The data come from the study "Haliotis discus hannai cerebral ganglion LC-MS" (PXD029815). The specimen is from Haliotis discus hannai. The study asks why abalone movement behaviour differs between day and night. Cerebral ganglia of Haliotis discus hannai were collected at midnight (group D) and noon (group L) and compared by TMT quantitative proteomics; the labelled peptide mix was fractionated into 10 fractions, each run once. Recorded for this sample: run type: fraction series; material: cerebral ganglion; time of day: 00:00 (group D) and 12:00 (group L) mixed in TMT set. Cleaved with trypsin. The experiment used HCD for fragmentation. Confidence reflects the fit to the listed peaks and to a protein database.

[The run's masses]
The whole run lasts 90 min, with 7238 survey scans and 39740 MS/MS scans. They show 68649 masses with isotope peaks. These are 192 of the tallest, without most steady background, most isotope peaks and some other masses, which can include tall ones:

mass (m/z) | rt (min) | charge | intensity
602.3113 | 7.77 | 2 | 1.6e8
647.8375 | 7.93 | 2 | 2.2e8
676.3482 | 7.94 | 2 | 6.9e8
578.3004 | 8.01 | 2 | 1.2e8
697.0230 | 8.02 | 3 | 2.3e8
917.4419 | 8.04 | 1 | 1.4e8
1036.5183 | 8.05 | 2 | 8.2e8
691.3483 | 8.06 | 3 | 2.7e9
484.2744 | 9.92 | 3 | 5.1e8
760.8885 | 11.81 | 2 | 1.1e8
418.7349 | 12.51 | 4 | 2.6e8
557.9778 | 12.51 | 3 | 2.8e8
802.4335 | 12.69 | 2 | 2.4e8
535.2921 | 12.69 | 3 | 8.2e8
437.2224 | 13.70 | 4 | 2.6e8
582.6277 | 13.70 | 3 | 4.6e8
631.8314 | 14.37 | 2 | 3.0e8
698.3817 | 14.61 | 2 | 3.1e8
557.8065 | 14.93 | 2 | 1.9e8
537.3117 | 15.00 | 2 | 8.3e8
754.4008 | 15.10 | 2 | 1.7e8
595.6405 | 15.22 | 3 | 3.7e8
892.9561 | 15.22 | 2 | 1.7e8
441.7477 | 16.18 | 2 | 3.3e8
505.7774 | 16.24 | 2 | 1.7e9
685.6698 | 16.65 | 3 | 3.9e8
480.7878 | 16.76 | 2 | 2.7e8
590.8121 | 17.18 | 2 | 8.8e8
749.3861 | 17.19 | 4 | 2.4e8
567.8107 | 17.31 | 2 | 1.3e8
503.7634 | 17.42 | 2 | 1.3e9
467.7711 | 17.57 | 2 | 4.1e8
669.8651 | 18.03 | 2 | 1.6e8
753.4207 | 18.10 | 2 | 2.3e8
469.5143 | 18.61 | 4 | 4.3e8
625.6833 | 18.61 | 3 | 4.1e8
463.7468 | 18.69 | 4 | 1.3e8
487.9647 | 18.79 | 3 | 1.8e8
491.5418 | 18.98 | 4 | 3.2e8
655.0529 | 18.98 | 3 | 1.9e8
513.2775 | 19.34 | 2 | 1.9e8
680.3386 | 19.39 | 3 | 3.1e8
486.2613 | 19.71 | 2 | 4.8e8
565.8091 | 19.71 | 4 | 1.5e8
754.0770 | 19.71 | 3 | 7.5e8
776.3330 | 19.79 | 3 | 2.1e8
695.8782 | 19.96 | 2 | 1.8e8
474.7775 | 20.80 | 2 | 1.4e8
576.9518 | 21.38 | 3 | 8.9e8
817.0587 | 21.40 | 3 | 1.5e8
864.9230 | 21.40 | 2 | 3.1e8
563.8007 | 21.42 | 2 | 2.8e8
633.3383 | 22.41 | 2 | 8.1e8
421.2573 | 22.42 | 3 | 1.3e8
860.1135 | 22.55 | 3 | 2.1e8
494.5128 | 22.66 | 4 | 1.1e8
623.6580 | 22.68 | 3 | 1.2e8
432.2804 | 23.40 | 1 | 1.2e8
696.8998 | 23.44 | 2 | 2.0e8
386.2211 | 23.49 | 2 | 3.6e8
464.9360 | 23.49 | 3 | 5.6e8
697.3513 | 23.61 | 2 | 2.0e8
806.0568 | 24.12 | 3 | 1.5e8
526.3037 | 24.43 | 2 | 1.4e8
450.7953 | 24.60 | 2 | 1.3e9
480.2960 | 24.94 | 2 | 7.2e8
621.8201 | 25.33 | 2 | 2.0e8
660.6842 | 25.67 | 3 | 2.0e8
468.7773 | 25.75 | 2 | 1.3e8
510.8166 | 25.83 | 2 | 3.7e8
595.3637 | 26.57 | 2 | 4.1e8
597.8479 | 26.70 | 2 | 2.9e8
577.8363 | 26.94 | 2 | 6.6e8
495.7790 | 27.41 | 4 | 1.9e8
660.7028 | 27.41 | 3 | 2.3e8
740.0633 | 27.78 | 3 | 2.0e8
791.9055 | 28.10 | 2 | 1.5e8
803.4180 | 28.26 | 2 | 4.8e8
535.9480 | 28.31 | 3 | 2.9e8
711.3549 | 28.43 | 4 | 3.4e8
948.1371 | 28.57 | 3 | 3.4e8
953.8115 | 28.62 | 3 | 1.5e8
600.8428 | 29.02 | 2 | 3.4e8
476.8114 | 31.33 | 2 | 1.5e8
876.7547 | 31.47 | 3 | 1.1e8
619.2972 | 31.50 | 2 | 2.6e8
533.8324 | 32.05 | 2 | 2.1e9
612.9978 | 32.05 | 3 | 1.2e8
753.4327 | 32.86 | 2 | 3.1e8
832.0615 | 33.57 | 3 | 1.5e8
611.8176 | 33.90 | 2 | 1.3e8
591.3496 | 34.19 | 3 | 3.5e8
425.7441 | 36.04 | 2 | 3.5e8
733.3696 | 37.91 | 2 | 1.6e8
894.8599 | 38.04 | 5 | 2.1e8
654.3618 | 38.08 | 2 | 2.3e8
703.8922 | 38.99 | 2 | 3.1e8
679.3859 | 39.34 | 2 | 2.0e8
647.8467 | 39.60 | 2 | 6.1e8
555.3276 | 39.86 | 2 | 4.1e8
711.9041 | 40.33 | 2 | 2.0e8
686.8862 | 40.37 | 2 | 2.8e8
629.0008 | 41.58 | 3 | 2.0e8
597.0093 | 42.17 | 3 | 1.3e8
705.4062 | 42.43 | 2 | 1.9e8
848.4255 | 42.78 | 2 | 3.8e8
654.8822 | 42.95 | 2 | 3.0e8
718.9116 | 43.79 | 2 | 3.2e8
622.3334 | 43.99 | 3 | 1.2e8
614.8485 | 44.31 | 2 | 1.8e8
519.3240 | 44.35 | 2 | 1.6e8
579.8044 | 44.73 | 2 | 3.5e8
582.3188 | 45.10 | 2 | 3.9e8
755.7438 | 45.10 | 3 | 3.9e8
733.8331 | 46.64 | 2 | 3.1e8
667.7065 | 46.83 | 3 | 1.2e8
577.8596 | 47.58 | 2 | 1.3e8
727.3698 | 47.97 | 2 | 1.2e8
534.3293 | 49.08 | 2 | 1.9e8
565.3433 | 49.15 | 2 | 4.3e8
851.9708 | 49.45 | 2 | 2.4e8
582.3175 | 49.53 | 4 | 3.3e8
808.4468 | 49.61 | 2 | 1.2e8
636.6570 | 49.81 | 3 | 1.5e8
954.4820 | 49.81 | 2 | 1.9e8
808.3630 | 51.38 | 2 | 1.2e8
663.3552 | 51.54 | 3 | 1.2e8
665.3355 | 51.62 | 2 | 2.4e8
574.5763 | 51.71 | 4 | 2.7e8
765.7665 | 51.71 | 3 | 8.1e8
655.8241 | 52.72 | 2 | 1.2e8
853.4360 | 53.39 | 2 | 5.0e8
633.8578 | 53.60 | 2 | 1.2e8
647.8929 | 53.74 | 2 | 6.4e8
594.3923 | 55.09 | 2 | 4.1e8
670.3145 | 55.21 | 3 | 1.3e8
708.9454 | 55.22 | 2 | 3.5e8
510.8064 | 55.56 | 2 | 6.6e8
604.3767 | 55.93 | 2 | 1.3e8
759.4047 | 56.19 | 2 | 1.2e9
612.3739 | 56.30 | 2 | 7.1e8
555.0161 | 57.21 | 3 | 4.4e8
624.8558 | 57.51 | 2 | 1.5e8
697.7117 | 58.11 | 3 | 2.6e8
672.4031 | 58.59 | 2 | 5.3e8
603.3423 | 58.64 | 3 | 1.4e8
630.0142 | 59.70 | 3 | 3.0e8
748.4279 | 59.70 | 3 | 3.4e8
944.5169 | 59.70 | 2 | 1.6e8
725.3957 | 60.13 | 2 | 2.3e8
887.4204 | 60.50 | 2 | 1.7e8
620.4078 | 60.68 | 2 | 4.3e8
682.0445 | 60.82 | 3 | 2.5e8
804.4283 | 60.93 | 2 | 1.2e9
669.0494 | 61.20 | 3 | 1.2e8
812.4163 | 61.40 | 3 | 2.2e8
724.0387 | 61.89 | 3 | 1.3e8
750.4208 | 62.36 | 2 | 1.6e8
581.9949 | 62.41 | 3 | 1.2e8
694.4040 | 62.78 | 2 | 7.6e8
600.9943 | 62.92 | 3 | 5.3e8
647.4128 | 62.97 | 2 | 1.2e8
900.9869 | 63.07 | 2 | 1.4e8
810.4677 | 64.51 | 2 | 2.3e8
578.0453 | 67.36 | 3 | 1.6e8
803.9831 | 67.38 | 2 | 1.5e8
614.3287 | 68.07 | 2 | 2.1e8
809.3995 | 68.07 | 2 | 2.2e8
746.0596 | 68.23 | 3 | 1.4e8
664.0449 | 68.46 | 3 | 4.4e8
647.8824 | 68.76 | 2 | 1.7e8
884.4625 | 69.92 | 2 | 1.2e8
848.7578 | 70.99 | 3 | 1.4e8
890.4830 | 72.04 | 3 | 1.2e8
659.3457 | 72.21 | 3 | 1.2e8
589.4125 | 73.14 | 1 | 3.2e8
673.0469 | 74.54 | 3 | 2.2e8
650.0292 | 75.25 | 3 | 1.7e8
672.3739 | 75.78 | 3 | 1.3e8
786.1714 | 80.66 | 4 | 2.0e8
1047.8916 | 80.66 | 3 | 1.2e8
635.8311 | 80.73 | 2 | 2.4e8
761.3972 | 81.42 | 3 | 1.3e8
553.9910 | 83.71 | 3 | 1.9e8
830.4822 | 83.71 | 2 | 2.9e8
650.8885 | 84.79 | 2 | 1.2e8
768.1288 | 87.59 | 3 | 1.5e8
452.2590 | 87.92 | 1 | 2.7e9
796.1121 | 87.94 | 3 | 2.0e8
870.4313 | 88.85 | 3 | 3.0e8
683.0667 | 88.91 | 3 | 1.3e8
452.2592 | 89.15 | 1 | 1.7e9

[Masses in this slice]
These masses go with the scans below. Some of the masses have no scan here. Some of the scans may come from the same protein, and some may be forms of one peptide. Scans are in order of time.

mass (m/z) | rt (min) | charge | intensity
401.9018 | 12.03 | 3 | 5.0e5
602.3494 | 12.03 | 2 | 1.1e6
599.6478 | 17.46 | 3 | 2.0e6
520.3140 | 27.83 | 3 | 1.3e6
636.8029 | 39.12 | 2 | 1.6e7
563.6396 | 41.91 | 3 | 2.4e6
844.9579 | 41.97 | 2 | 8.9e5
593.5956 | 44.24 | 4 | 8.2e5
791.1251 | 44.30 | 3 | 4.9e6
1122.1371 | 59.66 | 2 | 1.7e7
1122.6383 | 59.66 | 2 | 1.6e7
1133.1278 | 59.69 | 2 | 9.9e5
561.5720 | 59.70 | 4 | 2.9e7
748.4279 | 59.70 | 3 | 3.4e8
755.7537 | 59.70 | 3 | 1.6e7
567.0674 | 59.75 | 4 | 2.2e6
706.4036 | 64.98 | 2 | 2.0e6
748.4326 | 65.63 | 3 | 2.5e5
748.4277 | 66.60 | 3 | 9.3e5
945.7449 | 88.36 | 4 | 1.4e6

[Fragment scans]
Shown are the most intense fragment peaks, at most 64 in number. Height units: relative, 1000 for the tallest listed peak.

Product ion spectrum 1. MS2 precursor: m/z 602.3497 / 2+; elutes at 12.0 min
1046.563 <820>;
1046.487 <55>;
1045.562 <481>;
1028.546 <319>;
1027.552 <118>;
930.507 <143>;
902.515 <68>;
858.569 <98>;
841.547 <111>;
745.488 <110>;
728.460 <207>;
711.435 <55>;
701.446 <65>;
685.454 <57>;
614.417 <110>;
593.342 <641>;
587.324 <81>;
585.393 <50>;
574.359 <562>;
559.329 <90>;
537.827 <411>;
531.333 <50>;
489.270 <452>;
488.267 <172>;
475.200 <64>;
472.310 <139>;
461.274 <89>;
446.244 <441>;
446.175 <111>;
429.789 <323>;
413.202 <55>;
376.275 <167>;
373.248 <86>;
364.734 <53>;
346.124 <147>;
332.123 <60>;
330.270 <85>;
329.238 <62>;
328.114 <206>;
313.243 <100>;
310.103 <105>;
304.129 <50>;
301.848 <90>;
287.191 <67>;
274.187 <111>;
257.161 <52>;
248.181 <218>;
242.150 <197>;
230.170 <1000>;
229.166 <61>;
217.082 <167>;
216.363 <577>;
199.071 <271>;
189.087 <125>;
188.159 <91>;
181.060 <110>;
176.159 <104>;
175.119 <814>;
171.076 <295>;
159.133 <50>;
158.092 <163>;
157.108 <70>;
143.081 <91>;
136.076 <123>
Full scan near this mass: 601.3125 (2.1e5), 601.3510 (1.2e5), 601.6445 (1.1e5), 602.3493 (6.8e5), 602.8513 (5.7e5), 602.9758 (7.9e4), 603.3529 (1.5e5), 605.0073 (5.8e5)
Annotated peaks:
175.119 y1 +R
274.187 y2 +V
745.488 y4 +NK(tmt)
373.248 y4++
858.569 y5 +L
429.789 y5++
537.827 y7++ +SE
217.082 b2 +ES
346.124 b3 +E
930.507 b6 +LNK(tmt)
157.108 y1-H2O
158.092 y1-NH3
257.161 y2-NH3
614.417 y3-NH3
728.460 y4-NH3
364.734 y4-NH3++
841.547 y5-NH3
199.071 b2-H2O
328.114 b3-H2O
189.087 a2
902.515 a6
593.342 precursor-H2O++
585.393 int LNK(tmt)
230.170 cleaved tag
Proposed peptide: ESELNK(tmt)VR (99%)

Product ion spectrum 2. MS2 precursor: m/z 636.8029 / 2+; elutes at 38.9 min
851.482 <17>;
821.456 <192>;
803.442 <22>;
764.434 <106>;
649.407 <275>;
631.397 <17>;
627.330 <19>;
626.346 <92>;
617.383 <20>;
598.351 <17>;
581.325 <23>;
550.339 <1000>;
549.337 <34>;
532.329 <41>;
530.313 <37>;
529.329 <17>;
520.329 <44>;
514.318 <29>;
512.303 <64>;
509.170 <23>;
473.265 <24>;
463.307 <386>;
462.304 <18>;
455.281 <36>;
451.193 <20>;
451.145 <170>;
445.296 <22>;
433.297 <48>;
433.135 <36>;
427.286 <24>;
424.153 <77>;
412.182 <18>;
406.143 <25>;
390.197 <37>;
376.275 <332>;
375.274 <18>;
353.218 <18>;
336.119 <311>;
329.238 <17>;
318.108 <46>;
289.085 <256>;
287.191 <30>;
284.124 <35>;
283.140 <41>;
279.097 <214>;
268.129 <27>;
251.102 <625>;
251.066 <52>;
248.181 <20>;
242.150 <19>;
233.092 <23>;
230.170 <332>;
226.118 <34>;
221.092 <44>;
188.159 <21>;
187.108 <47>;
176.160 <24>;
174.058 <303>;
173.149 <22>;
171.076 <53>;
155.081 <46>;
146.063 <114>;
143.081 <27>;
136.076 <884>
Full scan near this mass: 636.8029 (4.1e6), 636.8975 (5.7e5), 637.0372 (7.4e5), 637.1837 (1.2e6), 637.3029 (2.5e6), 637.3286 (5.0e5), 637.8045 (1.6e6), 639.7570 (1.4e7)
Annotated peaks:
376.275 y1 +K(tmt)
463.307 y2 +S
550.339 y3 +S
649.407 y4 +V
764.434 y5 +D
821.456 y6 +G
174.058 b1 +(ac)-M
289.085 b2 +D
509.170 b4 +YG
445.296 y2-H2O
532.329 y3-H2O
631.397 y4-H2O
803.442 y6-H2O
146.063 a1
424.153 a3
187.108 int VS
221.092 int YG
251.102 int DY-CO
279.097 int DY
336.119 int DYG
451.145 int DYGD
136.076 imm Y
230.170 cleaved tag
Proposed peptide: (ac)-MDYGDVSSK(tmt) (99%)

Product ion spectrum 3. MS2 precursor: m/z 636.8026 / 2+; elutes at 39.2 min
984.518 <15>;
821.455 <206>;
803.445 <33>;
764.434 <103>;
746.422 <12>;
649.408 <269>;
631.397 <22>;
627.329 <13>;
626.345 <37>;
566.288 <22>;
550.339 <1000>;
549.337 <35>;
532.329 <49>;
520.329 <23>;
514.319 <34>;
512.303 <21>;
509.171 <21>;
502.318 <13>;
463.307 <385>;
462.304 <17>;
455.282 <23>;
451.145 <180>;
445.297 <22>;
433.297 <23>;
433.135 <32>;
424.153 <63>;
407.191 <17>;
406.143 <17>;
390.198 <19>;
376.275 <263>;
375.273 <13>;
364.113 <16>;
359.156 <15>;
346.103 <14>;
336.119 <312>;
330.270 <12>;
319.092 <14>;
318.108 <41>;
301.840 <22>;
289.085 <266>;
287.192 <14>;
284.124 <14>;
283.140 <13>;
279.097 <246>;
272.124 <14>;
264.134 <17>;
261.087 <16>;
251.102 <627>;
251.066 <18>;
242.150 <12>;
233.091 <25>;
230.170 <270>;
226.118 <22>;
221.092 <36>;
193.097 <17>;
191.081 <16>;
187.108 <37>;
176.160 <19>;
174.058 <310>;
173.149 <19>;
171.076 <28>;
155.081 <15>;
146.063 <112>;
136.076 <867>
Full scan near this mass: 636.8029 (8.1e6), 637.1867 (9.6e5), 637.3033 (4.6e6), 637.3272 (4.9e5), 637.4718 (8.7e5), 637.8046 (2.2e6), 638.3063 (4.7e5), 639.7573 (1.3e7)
The same precursor as scan 2 and at about the same time. Recurring here: scan 2's b2, b4, y1, y2, y3, y4, y5 and y6.
Annotated peaks:
376.275 y1 +K(tmt)
463.307 y2 +S
550.339 y3 +S
649.408 y4 +V
764.434 y5 +D
821.455 y6 +G
984.518 y7 +Y
174.058 b1 +(ac)-M
289.085 b2 +D
509.171 b4 +YG
445.297 y2-H2O
532.329 y3-H2O
631.397 y4-H2O
746.422 y5-H2O
803.445 y6-H2O
146.063 a1
261.087 a2
424.153 a3
187.108 int VS
193.097 int YG-CO
221.092 int YG
251.102 int DY-CO
272.124 int GDV
279.097 int DY
336.119 int DYG
359.156 int GDVS
451.145 int DYGD
136.076 imm Y
230.170 cleaved tag
Proposed peptide: (ac)-MDYGDVSSK(tmt) (99%)

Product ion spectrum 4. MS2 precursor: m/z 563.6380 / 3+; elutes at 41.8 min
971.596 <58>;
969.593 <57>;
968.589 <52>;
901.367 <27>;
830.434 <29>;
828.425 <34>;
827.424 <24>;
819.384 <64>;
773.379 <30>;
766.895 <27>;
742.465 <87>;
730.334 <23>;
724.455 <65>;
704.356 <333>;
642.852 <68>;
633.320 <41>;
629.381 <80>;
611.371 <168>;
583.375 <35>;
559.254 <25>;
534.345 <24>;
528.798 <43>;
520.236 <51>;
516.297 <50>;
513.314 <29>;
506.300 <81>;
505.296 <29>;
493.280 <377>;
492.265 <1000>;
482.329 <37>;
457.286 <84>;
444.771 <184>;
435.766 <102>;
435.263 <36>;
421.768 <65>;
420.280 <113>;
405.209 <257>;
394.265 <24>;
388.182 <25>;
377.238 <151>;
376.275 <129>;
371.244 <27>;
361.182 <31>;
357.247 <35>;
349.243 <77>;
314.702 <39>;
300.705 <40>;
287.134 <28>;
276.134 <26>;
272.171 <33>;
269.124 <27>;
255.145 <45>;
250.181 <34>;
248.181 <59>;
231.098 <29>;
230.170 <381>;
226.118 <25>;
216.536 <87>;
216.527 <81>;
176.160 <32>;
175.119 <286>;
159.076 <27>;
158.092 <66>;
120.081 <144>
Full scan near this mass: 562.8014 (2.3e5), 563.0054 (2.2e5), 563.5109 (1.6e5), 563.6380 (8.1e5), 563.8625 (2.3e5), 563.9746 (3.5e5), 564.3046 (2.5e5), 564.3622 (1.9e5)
Annotated peaks:
175.119 y1 +R
405.209 y3 +TE
520.236 y4 +D
633.320 y5 +L
704.356 y6 +A
819.384 y7 +D
250.181 b2++ +(tmt)-IR
314.702 b3++ +E
371.244 b4++ +L
435.766 b5++ +E
493.280 b6++ +D
528.798 b7++ +A
642.852 b9++ +LD
158.092 y1-NH3
287.134 y2-NH3
388.182 y3-NH3
482.329 b2-NH3
611.371 b3-NH3
724.455 b4-NH3
230.170 cleaved tag
Proposed peptide: (tmt)-IRELEDALDTER (99%)

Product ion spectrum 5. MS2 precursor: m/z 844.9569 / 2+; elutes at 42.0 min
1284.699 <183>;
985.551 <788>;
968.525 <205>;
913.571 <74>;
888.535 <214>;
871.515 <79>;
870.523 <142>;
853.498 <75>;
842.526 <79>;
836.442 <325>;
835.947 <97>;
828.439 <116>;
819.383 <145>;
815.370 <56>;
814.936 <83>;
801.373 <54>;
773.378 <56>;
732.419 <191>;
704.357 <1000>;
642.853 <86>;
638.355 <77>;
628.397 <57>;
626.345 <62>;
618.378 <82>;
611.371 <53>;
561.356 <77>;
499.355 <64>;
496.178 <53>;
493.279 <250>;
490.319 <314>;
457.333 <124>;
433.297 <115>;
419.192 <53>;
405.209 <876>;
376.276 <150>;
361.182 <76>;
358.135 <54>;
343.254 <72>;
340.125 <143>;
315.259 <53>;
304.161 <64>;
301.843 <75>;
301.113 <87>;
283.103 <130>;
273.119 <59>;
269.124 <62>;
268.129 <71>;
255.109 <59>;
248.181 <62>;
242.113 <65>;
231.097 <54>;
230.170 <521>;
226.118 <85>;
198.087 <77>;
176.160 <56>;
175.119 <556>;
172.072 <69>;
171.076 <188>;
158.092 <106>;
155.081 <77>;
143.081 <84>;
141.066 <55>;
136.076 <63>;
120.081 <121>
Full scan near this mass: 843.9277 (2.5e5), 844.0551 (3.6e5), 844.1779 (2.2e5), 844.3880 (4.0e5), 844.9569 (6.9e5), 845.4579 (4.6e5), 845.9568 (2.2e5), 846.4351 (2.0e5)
The same neutral mass as scan 4, at another charge and at about the same time. Recurring here: scan 4's b6++, b9++, y1, y3, y6 and y7.
Annotated peaks:
175.119 y1 +R
304.161 y2 +E
405.209 y3 +T
704.357 y6 +ALD
819.383 y7 +D
343.254 b1 +(tmt)-I
499.355 b2 +R
628.397 b3 +E
870.523 b5 +LE
985.551 b6 +D
493.279 b6++
1284.699 b9 +ALD
642.853 b9++
158.092 y1-NH3
801.373 y7-H2O
611.371 b3-NH3
853.498 b5-NH3
968.525 b6-NH3
315.259 a1
842.526 a5
835.947 precursor-H2O++
836.442 precursor-NH3++
231.097 int TE
230.170 cleaved tag
Proposed peptide: (tmt)-IRELEDALDTER (99%)

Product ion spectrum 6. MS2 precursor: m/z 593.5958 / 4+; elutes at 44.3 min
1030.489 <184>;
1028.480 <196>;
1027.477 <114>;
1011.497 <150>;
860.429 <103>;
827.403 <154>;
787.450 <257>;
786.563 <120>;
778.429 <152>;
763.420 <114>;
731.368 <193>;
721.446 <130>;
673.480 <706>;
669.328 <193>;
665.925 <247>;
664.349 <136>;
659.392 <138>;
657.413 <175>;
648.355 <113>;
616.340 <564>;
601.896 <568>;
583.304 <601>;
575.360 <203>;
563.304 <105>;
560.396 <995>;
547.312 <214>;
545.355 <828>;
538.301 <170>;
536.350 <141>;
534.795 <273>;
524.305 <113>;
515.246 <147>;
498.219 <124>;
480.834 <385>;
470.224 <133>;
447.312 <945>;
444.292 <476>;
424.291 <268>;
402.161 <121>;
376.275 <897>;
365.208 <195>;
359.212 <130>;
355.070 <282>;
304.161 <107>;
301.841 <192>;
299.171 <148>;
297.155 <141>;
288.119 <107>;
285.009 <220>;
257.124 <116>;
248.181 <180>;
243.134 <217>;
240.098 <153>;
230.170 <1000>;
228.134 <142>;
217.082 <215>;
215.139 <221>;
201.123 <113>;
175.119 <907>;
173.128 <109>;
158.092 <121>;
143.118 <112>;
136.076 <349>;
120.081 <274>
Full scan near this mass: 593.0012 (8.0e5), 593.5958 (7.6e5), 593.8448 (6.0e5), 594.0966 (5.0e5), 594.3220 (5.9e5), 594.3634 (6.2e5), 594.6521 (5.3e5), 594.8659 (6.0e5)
Annotated peaks:
376.275 y1 +K(tmt)
424.291 y3++ +NK(tmt)
480.834 y4++ +I
545.355 y5++ +E
601.896 y6++ +I
665.925 y7++ +Q
243.134 b2 +LE
536.350 y5-H2O++
657.413 y7-NH3++
721.446 y8-NH3++
215.139 a2
230.170 cleaved tag
Proposed peptide: LEEQGGVTVQQIEINK(tmt)K(tmt) (90%)

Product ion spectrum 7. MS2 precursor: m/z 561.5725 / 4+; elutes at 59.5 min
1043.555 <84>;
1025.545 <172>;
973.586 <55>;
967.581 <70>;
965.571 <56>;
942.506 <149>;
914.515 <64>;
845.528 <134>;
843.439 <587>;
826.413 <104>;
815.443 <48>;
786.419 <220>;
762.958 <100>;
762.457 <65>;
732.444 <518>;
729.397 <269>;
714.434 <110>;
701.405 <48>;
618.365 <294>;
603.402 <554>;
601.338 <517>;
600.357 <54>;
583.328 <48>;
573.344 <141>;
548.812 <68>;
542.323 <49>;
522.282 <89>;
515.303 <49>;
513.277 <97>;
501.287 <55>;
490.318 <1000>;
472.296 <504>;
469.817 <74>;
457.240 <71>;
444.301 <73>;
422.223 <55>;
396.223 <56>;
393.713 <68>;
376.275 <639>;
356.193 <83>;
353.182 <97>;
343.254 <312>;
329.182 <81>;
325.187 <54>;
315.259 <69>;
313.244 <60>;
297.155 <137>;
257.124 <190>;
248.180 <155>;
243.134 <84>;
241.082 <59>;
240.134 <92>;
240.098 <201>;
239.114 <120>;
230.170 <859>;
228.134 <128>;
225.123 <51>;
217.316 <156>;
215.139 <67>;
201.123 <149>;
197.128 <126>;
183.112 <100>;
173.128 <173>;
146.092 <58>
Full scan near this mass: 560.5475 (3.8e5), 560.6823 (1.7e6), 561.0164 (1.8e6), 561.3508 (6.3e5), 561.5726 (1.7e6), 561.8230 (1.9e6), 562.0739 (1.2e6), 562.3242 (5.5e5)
Annotated peaks:
376.275 y1 +K(tmt)
490.318 y2 +N
603.402 y3 +I
732.444 y4 +E
845.528 y5 +I
973.586 y6 +Q
343.254 b1 +(tmt)-L
472.296 b2 +E
601.338 b3 +E
729.397 b4 +Q
786.419 b5 +G
843.439 b6 +G
942.506 b7 +V
1043.555 b8 +T
714.434 y4-H2O
542.323 y7-H2O++
583.328 b3-H2O
826.413 b6-NH3
1025.545 b8-H2O
315.259 a1
444.301 a2
573.344 a3
701.405 a4
815.443 a6
914.515 a7
173.128 int VT-CO
183.112 int VT-H2O
201.123 int VT
215.139 int IE-CO
225.123 int IE-H2O
228.134 int VQ
243.134 int IE
257.124 int QQ
329.182 int TVQ
356.193 int VQQ
457.240 int TVQQ
230.170 cleaved tag
Proposed peptide: (tmt)-LEEQGGVTVQQIEINK(tmt) (99%)

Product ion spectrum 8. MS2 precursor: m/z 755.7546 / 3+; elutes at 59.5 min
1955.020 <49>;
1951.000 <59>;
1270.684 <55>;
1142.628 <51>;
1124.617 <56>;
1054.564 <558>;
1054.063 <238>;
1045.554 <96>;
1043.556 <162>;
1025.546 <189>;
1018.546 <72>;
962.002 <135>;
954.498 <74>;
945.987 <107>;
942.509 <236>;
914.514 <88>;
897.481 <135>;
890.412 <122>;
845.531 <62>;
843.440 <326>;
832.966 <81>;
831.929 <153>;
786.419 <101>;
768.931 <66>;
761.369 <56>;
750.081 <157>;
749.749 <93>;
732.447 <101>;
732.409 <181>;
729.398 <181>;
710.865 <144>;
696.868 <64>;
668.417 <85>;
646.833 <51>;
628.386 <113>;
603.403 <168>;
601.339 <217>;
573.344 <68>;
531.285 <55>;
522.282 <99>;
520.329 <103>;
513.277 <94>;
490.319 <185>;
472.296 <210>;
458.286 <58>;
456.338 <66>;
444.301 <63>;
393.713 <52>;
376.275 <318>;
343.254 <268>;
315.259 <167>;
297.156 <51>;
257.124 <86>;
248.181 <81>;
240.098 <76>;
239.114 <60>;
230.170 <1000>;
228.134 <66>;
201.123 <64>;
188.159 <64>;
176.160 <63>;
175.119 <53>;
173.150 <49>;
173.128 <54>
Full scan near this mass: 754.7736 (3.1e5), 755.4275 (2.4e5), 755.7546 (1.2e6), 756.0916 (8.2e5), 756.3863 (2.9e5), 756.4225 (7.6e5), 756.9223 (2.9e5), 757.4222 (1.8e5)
Annotated peaks: -
Proposed peptide: unassigned

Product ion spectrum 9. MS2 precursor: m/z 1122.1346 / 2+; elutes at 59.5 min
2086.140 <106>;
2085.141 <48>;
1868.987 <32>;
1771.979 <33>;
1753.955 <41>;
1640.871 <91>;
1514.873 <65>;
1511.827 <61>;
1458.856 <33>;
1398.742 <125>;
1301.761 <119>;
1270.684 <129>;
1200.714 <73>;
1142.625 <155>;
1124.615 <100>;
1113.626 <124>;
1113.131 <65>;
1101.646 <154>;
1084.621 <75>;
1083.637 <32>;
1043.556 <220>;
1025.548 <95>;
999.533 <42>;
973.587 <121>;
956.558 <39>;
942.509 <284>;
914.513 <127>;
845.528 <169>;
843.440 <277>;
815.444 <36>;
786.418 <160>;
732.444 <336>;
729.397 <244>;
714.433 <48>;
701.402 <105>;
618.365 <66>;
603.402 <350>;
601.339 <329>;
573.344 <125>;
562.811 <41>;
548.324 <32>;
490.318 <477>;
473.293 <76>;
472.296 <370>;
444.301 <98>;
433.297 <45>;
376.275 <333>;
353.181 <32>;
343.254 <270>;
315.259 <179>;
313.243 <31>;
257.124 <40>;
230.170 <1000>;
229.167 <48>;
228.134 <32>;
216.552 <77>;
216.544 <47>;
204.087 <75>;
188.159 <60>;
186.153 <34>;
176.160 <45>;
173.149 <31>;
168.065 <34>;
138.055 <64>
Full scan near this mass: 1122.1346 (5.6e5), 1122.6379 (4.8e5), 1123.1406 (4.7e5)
The same neutral mass as scan 7, at another charge and at about the same time. Shared peaks include scan 7's b7, b8, y1, y2, y3, y4, y5 and y6.
Annotated peaks:
376.275 y1 +K(tmt)
490.318 y2 +N
603.402 y3 +I
732.444 y4 +E
845.528 y5 +I
973.587 y6 +Q
1101.646 y7 +Q
1200.714 y8 +V
1301.761 y9 +T
1514.873 y12 +GGV
1771.979 y14 +EQ
343.254 b1 +(tmt)-L
472.296 b2 +E
601.339 b3 +E
729.397 b4 +Q
786.418 b5 +G
843.440 b6 +G
942.509 b7 +V
1043.556 b8 +T
1142.625 b9 +V
1270.684 b10 +Q
1398.742 b11 +Q
1511.827 b12 +I
1640.871 b13 +E
1753.955 b14 +I
473.293 y2-NH3
714.433 y4-H2O
956.558 y6-NH3
1083.637 y7-H2O
1084.621 y7-NH3
1025.548 b8-H2O
1124.615 b9-H2O
315.259 a1
444.301 a2
573.344 a3
701.402 a4
815.444 a6
914.513 a7
1113.131 precursor-H2O++
1113.626 precursor-NH3++
228.134 int VQ
257.124 int QQ
230.170 cleaved tag
Proposed peptide: (tmt)-LEEQGGVTVQQIEINK(tmt) (99%)

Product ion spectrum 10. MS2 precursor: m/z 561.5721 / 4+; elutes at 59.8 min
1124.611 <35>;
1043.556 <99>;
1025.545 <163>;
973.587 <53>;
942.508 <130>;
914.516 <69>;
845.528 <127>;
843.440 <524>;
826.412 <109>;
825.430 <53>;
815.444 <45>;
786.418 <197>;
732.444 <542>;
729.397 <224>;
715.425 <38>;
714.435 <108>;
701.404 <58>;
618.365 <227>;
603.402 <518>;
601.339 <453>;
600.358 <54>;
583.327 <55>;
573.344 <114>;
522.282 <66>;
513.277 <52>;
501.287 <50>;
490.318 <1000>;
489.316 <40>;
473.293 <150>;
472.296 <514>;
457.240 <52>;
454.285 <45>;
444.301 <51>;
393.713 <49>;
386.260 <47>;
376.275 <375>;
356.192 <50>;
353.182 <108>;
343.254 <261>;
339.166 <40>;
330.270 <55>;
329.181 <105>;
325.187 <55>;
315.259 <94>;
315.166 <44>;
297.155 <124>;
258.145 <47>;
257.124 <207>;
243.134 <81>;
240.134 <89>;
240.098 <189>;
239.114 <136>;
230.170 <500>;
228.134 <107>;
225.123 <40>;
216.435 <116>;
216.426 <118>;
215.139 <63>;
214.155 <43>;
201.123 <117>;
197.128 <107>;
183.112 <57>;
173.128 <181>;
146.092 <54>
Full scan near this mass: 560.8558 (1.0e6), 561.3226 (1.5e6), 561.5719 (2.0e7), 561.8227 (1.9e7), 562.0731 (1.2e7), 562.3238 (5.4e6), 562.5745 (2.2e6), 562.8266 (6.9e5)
The same precursor as scan 7 and at about the same time. Recurring here: scan 7's b7, b8, y1, y2, y3, y4, y5 and y6.
Annotated peaks:
376.275 y1 +K(tmt)
490.318 y2 +N
603.402 y3 +I
732.444 y4 +E
845.528 y5 +I
973.587 y6 +Q
343.254 b1 +(tmt)-L
472.296 b2 +E
601.339 b3 +E
729.397 b4 +Q
786.418 b5 +G
843.440 b6 +G
942.508 b7 +V
1043.556 b8 +T
473.293 y2-NH3
714.435 y4-H2O
454.285 b2-H2O
583.327 b3-H2O
825.430 b6-H2O
826.412 b6-NH3
1025.545 b8-H2O
1124.611 b9-H2O
315.259 a1
444.301 a2
573.344 a3
701.404 a4
815.444 a6
914.516 a7
173.128 int VT-CO
183.112 int VT-H2O
201.123 int VT
215.139 int IE-CO
225.123 int IE-H2O
228.134 int VQ
240.134 int GVT-H2O
243.134 int IE
257.124 int QQ
258.145 int GVT
315.166 int GGVT
329.181 int TVQ
356.192 int VQQ
457.240 int TVQQ
230.170 cleaved tag
Proposed peptide: (tmt)-LEEQGGVTVQQIEINK(tmt) (99%)

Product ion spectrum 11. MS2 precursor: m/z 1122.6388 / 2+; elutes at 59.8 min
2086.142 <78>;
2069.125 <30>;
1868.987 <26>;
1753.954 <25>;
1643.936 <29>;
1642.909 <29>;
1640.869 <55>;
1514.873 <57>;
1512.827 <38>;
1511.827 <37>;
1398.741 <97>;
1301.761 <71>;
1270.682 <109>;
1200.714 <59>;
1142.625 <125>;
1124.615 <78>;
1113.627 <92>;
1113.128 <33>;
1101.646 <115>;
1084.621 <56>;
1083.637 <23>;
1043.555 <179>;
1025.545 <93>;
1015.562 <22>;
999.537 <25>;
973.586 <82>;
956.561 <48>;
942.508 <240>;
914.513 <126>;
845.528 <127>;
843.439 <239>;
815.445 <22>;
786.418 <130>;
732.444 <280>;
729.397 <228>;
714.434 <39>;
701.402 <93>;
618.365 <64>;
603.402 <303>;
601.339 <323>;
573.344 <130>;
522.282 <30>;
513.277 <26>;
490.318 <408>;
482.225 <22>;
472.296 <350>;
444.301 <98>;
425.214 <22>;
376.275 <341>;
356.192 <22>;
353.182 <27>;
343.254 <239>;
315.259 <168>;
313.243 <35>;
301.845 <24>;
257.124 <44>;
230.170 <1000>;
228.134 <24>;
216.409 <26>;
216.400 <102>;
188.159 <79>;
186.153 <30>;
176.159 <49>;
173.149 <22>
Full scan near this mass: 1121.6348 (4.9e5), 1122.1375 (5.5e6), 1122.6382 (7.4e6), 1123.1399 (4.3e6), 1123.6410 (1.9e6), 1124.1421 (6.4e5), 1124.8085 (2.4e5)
Annotated peaks:
376.275 y1 +K(tmt)
490.318 y2 +N
603.402 y3 +I
732.444 y4 +E
845.528 y5 +I
973.586 y6 +Q
1101.646 y7 +Q
1200.714 y8 +V
1301.761 y9 +T
1514.873 y12 +GGV
343.254 b1 +(tmt)-L
472.296 b2 +E
601.339 b3 +E
729.397 b4 +Q
786.418 b5 +G
843.439 b6 +G
942.508 b7 +V
1043.555 b8 +T
1142.625 b9 +V
1270.682 b10 +Q
1398.741 b11 +Q
1511.827 b12 +I
1640.869 b13 +E
1753.954 b14 +I
714.434 y4-H2O
956.561 y6-NH3
1083.637 y7-H2O
1084.621 y7-NH3
1025.545 b8-H2O
1124.615 b9-H2O
315.259 a1
444.301 a2
573.344 a3
701.402 a4
815.445 a6
914.513 a7
1015.562 a8
1113.128 precursor-H2O++
1113.627 precursor-NH3++
228.134 int VQ
257.124 int QQ
356.192 int VQQ
230.170 cleaved tag
1512.827 b12 isotope
Proposed peptide: (tmt)-LEEQGGVTVQQIEINK(tmt) selected as M+1 (99%)

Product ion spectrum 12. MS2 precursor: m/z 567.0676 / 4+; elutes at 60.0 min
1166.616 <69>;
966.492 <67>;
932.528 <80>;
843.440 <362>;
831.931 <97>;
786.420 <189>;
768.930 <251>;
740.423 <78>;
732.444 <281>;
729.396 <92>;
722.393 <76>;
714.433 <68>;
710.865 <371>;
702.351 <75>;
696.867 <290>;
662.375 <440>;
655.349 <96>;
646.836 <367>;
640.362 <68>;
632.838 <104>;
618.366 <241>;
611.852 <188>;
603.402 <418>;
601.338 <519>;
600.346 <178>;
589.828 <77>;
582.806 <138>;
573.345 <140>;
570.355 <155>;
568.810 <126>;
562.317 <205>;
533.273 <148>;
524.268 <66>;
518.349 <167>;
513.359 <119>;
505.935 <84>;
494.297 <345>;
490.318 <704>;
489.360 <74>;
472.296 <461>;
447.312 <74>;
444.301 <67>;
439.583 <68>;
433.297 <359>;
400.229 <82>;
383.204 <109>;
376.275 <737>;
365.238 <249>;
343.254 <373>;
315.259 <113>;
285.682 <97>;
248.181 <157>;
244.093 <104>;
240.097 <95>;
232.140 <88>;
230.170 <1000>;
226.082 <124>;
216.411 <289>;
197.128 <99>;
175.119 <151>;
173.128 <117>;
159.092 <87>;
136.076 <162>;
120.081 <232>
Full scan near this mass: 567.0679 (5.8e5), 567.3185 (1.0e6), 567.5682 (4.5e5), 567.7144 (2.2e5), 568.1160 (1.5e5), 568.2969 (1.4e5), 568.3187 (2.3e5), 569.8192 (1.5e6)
Against scan 7, the neutral mass is about 21.98 Da heavier. Recurring here: scan 7's b2, b3, b4, b5, b6, y1, y2 and y3.
Annotated peaks:
376.275 y1 +K(tmt)
490.318 y2 +N
603.402 y3 +I
562.317 y7++
611.852 y8++ +V
662.375 y9++ +T
740.423 y11++ +GV
768.930 y12++ +G
343.254 b1 +(tmt)-L
472.296 b2 +E
601.338 b3 +E
729.396 b4 +Q
786.420 b5 +G
843.440 b6 +G
315.259 a1
444.301 a2
573.345 a3
230.170 cleaved tag
Proposed peptide: (tmt)-LEEQGGVTVQQIEINK(tmt) with a sodium ion in place of a proton (+21.982 Da); the site is not settled (90%)

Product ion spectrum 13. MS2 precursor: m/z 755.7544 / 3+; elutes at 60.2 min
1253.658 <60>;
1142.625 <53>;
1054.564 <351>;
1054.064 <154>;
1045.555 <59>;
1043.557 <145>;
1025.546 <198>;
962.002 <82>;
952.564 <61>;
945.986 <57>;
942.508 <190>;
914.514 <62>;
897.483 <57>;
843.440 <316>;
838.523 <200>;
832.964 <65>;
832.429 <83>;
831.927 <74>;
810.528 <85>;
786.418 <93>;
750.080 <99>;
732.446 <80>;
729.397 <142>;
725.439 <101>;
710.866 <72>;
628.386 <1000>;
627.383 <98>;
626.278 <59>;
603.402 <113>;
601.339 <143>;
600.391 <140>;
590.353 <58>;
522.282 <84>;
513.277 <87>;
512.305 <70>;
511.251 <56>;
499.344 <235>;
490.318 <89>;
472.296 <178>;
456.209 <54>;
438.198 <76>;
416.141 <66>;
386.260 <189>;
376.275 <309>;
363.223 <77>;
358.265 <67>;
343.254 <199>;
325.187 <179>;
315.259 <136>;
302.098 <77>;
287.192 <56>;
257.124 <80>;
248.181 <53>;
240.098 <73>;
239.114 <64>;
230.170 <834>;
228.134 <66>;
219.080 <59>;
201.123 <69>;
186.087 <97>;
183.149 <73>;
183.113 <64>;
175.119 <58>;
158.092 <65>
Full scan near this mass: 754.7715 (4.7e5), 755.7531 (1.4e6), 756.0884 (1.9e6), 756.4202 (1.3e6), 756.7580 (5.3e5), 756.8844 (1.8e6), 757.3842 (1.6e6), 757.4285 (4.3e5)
The same neutral mass as scan 12, at another charge and at about the same time. The peaks in common include that scan's b2, b3, b4, b5, b6, y1, y2 and y3.
Annotated peaks:
376.275 y1 +K(tmt)
490.318 y2 +N
603.402 y3 +I
832.964 y13++
897.483 y14++ +E
962.002 y15++ +E
343.254 b1 +(tmt)-L
472.296 b2 +E
601.339 b3 +E
729.397 b4 +Q
786.418 b5 +G
843.440 b6 +G
942.508 b7 +V
1043.557 b8 +T
1142.625 b9 +V
358.265 y1-H2O
1025.546 b8-H2O
1253.658 b10-NH3
315.259 a1
914.514 a7
750.080 precursor-NH3+++
230.170 cleaved tag
Proposed peptide: (tmt)-LEEQGGVTVQQIEINK(tmt) plus a sodium ion in place of a proton (+21.982 Da), site not determined (90%)

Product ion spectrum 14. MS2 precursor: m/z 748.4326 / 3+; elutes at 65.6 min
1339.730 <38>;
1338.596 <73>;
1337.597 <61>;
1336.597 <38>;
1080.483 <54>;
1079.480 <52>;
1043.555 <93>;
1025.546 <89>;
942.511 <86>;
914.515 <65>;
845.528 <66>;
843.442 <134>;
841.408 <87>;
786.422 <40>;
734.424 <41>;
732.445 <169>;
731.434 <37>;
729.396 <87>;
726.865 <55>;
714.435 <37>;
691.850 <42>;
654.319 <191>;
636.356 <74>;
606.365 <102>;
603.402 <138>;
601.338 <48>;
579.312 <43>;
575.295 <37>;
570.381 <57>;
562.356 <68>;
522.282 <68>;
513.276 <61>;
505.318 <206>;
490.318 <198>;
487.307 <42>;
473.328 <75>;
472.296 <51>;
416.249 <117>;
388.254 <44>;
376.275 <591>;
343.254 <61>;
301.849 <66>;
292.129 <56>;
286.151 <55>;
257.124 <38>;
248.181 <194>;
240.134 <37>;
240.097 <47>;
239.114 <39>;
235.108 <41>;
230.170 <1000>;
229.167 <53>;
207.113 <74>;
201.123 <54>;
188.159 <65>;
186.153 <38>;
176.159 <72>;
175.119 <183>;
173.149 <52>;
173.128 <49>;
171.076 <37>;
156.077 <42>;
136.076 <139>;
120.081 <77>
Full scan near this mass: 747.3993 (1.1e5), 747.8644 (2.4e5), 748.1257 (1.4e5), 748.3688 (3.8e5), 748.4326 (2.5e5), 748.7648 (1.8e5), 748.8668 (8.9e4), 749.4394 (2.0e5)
The same neutral mass as scan 7, in a different charge state, but 6 min later. The peaks in common include that scan's b6, b7, b8, y1, y2, y3, y4 and y5.
Annotated peaks:
376.275 y1 +K(tmt)
490.318 y2 +N
603.402 y3 +I
732.445 y4 +E
845.528 y5 +I
343.254 b1 +(tmt)-L
472.296 b2 +E
601.338 b3 +E
729.396 b4 +Q
786.422 b5 +G
843.442 b6 +G
942.511 b7 +V
1043.555 b8 +T
714.435 y4-H2O
1025.546 b8-H2O
914.515 a7
230.170 cleaved tag
Proposed peptide: (tmt)-LEEQGGVTVQQIEINK(tmt) (90%)

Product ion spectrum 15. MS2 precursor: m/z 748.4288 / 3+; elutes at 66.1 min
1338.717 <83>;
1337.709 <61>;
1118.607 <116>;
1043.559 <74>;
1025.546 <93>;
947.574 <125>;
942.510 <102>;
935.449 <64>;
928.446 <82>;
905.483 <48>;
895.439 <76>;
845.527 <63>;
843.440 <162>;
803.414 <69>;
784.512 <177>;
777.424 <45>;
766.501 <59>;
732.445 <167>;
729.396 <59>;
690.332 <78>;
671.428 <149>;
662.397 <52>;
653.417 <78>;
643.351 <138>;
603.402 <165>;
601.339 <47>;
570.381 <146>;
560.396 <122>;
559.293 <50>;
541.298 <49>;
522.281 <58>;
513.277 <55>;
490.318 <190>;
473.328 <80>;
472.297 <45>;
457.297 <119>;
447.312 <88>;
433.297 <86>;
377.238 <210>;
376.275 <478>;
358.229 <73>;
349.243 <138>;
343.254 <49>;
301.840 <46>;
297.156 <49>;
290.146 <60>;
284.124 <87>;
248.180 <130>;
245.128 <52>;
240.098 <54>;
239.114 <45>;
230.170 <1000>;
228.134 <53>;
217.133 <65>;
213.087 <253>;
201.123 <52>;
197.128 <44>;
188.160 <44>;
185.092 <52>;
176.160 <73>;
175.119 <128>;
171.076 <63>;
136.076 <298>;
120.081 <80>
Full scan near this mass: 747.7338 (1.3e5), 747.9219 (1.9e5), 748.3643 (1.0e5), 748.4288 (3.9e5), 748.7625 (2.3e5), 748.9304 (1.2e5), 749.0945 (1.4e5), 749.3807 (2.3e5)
Same neutral mass as scan 7, at another charge, but 7 min later. The peaks in common include scan 7's b6, b7, b8, y1, y2, y3, y4 and y5.
Annotated peaks:
376.275 y1 +K(tmt)
490.318 y2 +N
603.402 y3 +I
732.445 y4 +E
845.527 y5 +I
343.254 b1 +(tmt)-L
472.297 b2 +E
601.339 b3 +E
729.396 b4 +Q
843.440 b6 +GG
942.510 b7 +V
1043.559 b8 +T
1025.546 b8-H2O
230.170 cleaved tag
Proposed peptide: (tmt)-LEEQGGVTVQQIEINK(tmt) (99%)

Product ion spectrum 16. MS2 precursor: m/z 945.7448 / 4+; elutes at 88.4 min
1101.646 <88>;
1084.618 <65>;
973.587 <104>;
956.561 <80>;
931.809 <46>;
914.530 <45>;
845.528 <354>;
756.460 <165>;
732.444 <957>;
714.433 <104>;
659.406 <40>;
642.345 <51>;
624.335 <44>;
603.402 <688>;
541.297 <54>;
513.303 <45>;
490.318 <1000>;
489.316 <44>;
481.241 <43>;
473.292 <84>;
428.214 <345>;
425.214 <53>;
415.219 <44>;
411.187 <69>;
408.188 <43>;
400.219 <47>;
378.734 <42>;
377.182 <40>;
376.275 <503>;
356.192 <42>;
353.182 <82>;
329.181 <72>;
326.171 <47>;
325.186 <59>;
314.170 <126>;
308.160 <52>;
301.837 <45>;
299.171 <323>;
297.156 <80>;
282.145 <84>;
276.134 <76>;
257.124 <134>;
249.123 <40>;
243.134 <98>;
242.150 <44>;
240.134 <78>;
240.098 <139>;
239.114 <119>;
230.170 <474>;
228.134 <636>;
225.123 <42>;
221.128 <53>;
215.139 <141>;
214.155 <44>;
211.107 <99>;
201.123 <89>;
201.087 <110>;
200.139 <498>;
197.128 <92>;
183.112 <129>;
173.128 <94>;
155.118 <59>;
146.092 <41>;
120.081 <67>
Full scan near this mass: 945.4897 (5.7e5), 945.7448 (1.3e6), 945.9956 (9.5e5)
Compared with scan 14, the neutral mass is about 1536.67 Da heavier. Recurring here: scan 14's y1, y2, y3, y4 and y5.
Annotated peaks:
376.275 y1 +K(tmt)
490.318 y2 +N
603.402 y3 +I
732.444 y4 +E
845.528 y5 +I
973.587 y6 +Q
1101.646 y7 +Q
473.292 y2-NH3
714.433 y4-H2O
956.561 y6-NH3
1084.618 y7-NH3
173.128 int VT-CO
183.112 int VT-H2O
197.128 int IT-H2O
200.139 int QV-CO
201.123 int VT
214.155 int QI-CO
215.139 int IT
221.128 int TF-CO
225.123 int EI-H2O
228.134 int QV
242.150 int QI
243.134 int EI
249.123 int TF
257.124 int QQ
276.134 int FQ
299.171 int QVA
329.181 int TVQ
356.192 int VQQ
377.182 int TFQ
120.081 imm F
230.170 cleaved tag
Proposed peptide: (tmt)-AEITFQYDQVADRLEEQGGVTVQQIEINK(tmt) (90%)

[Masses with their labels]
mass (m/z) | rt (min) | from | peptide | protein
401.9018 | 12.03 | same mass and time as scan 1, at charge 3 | ESELNK(tmt)VR | Paramyosin (A0A286QYA2)
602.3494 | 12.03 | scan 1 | ESELNK(tmt)VR | Paramyosin (A0A286QYA2)
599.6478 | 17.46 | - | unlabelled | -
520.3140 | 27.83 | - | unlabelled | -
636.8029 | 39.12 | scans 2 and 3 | (ac)-MDYGDVSSK(tmt) | Paramyosin (A0A286QYA2)
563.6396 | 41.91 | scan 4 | (tmt)-IRELEDALDTER | Paramyosin (A0A286QYA2)
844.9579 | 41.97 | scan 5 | (tmt)-IRELEDALDTER | Paramyosin (A0A286QYA2)
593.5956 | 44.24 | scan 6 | LEEQGGVTVQQIEINK(tmt)K(tmt) | Paramyosin (A0A286QYA2)
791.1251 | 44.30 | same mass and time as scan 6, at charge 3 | LEEQGGVTVQQIEINK(tmt)K(tmt) | Paramyosin (A0A286QYA2)
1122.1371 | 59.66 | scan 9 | (tmt)-LEEQGGVTVQQIEINK(tmt) | Paramyosin (A0A286QYA2)
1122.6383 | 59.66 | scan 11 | (tmt)-LEEQGGVTVQQIEINK(tmt) selected as M+1 | Paramyosin (A0A286QYA2)
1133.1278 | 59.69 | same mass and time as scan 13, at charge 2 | (tmt)-LEEQGGVTVQQIEINK(tmt) and a sodium ion in place of a proton (+21.982 Da), position not fixed by the fragments | Paramyosin (A0A286QYA2)
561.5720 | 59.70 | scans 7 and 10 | (tmt)-LEEQGGVTVQQIEINK(tmt) | Paramyosin (A0A286QYA2)
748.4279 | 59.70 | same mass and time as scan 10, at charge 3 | (tmt)-LEEQGGVTVQQIEINK(tmt) | Paramyosin (A0A286QYA2)
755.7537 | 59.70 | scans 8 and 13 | (tmt)-LEEQGGVTVQQIEINK(tmt) with a sodium ion in place of a proton (+21.982 Da) (unlocalised) | Paramyosin (A0A286QYA2)
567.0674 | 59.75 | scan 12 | (tmt)-LEEQGGVTVQQIEINK(tmt) + a sodium ion in place of a proton (+21.982 Da) (site open) | Paramyosin (A0A286QYA2)
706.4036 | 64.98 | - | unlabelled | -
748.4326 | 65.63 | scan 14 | (tmt)-LEEQGGVTVQQIEINK(tmt) | Paramyosin (A0A286QYA2)
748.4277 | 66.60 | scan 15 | (tmt)-LEEQGGVTVQQIEINK(tmt) | Paramyosin (A0A286QYA2)
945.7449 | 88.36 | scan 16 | (tmt)-AEITFQYDQVADRLEEQGGVTVQQIEINK(tmt) | Paramyosin (A0A286QYA2)

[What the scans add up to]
- Scans 1, 2, 3, 4, 5, 6, 7, 9, 10, 11, 12, 13, 14, 15 and 16: 6 peptides of Paramyosin (A0A286QYA2, Haliotis discus). These scans cover residues 1-9, 37-48, 59-88 and 90-97 of its 860 residues.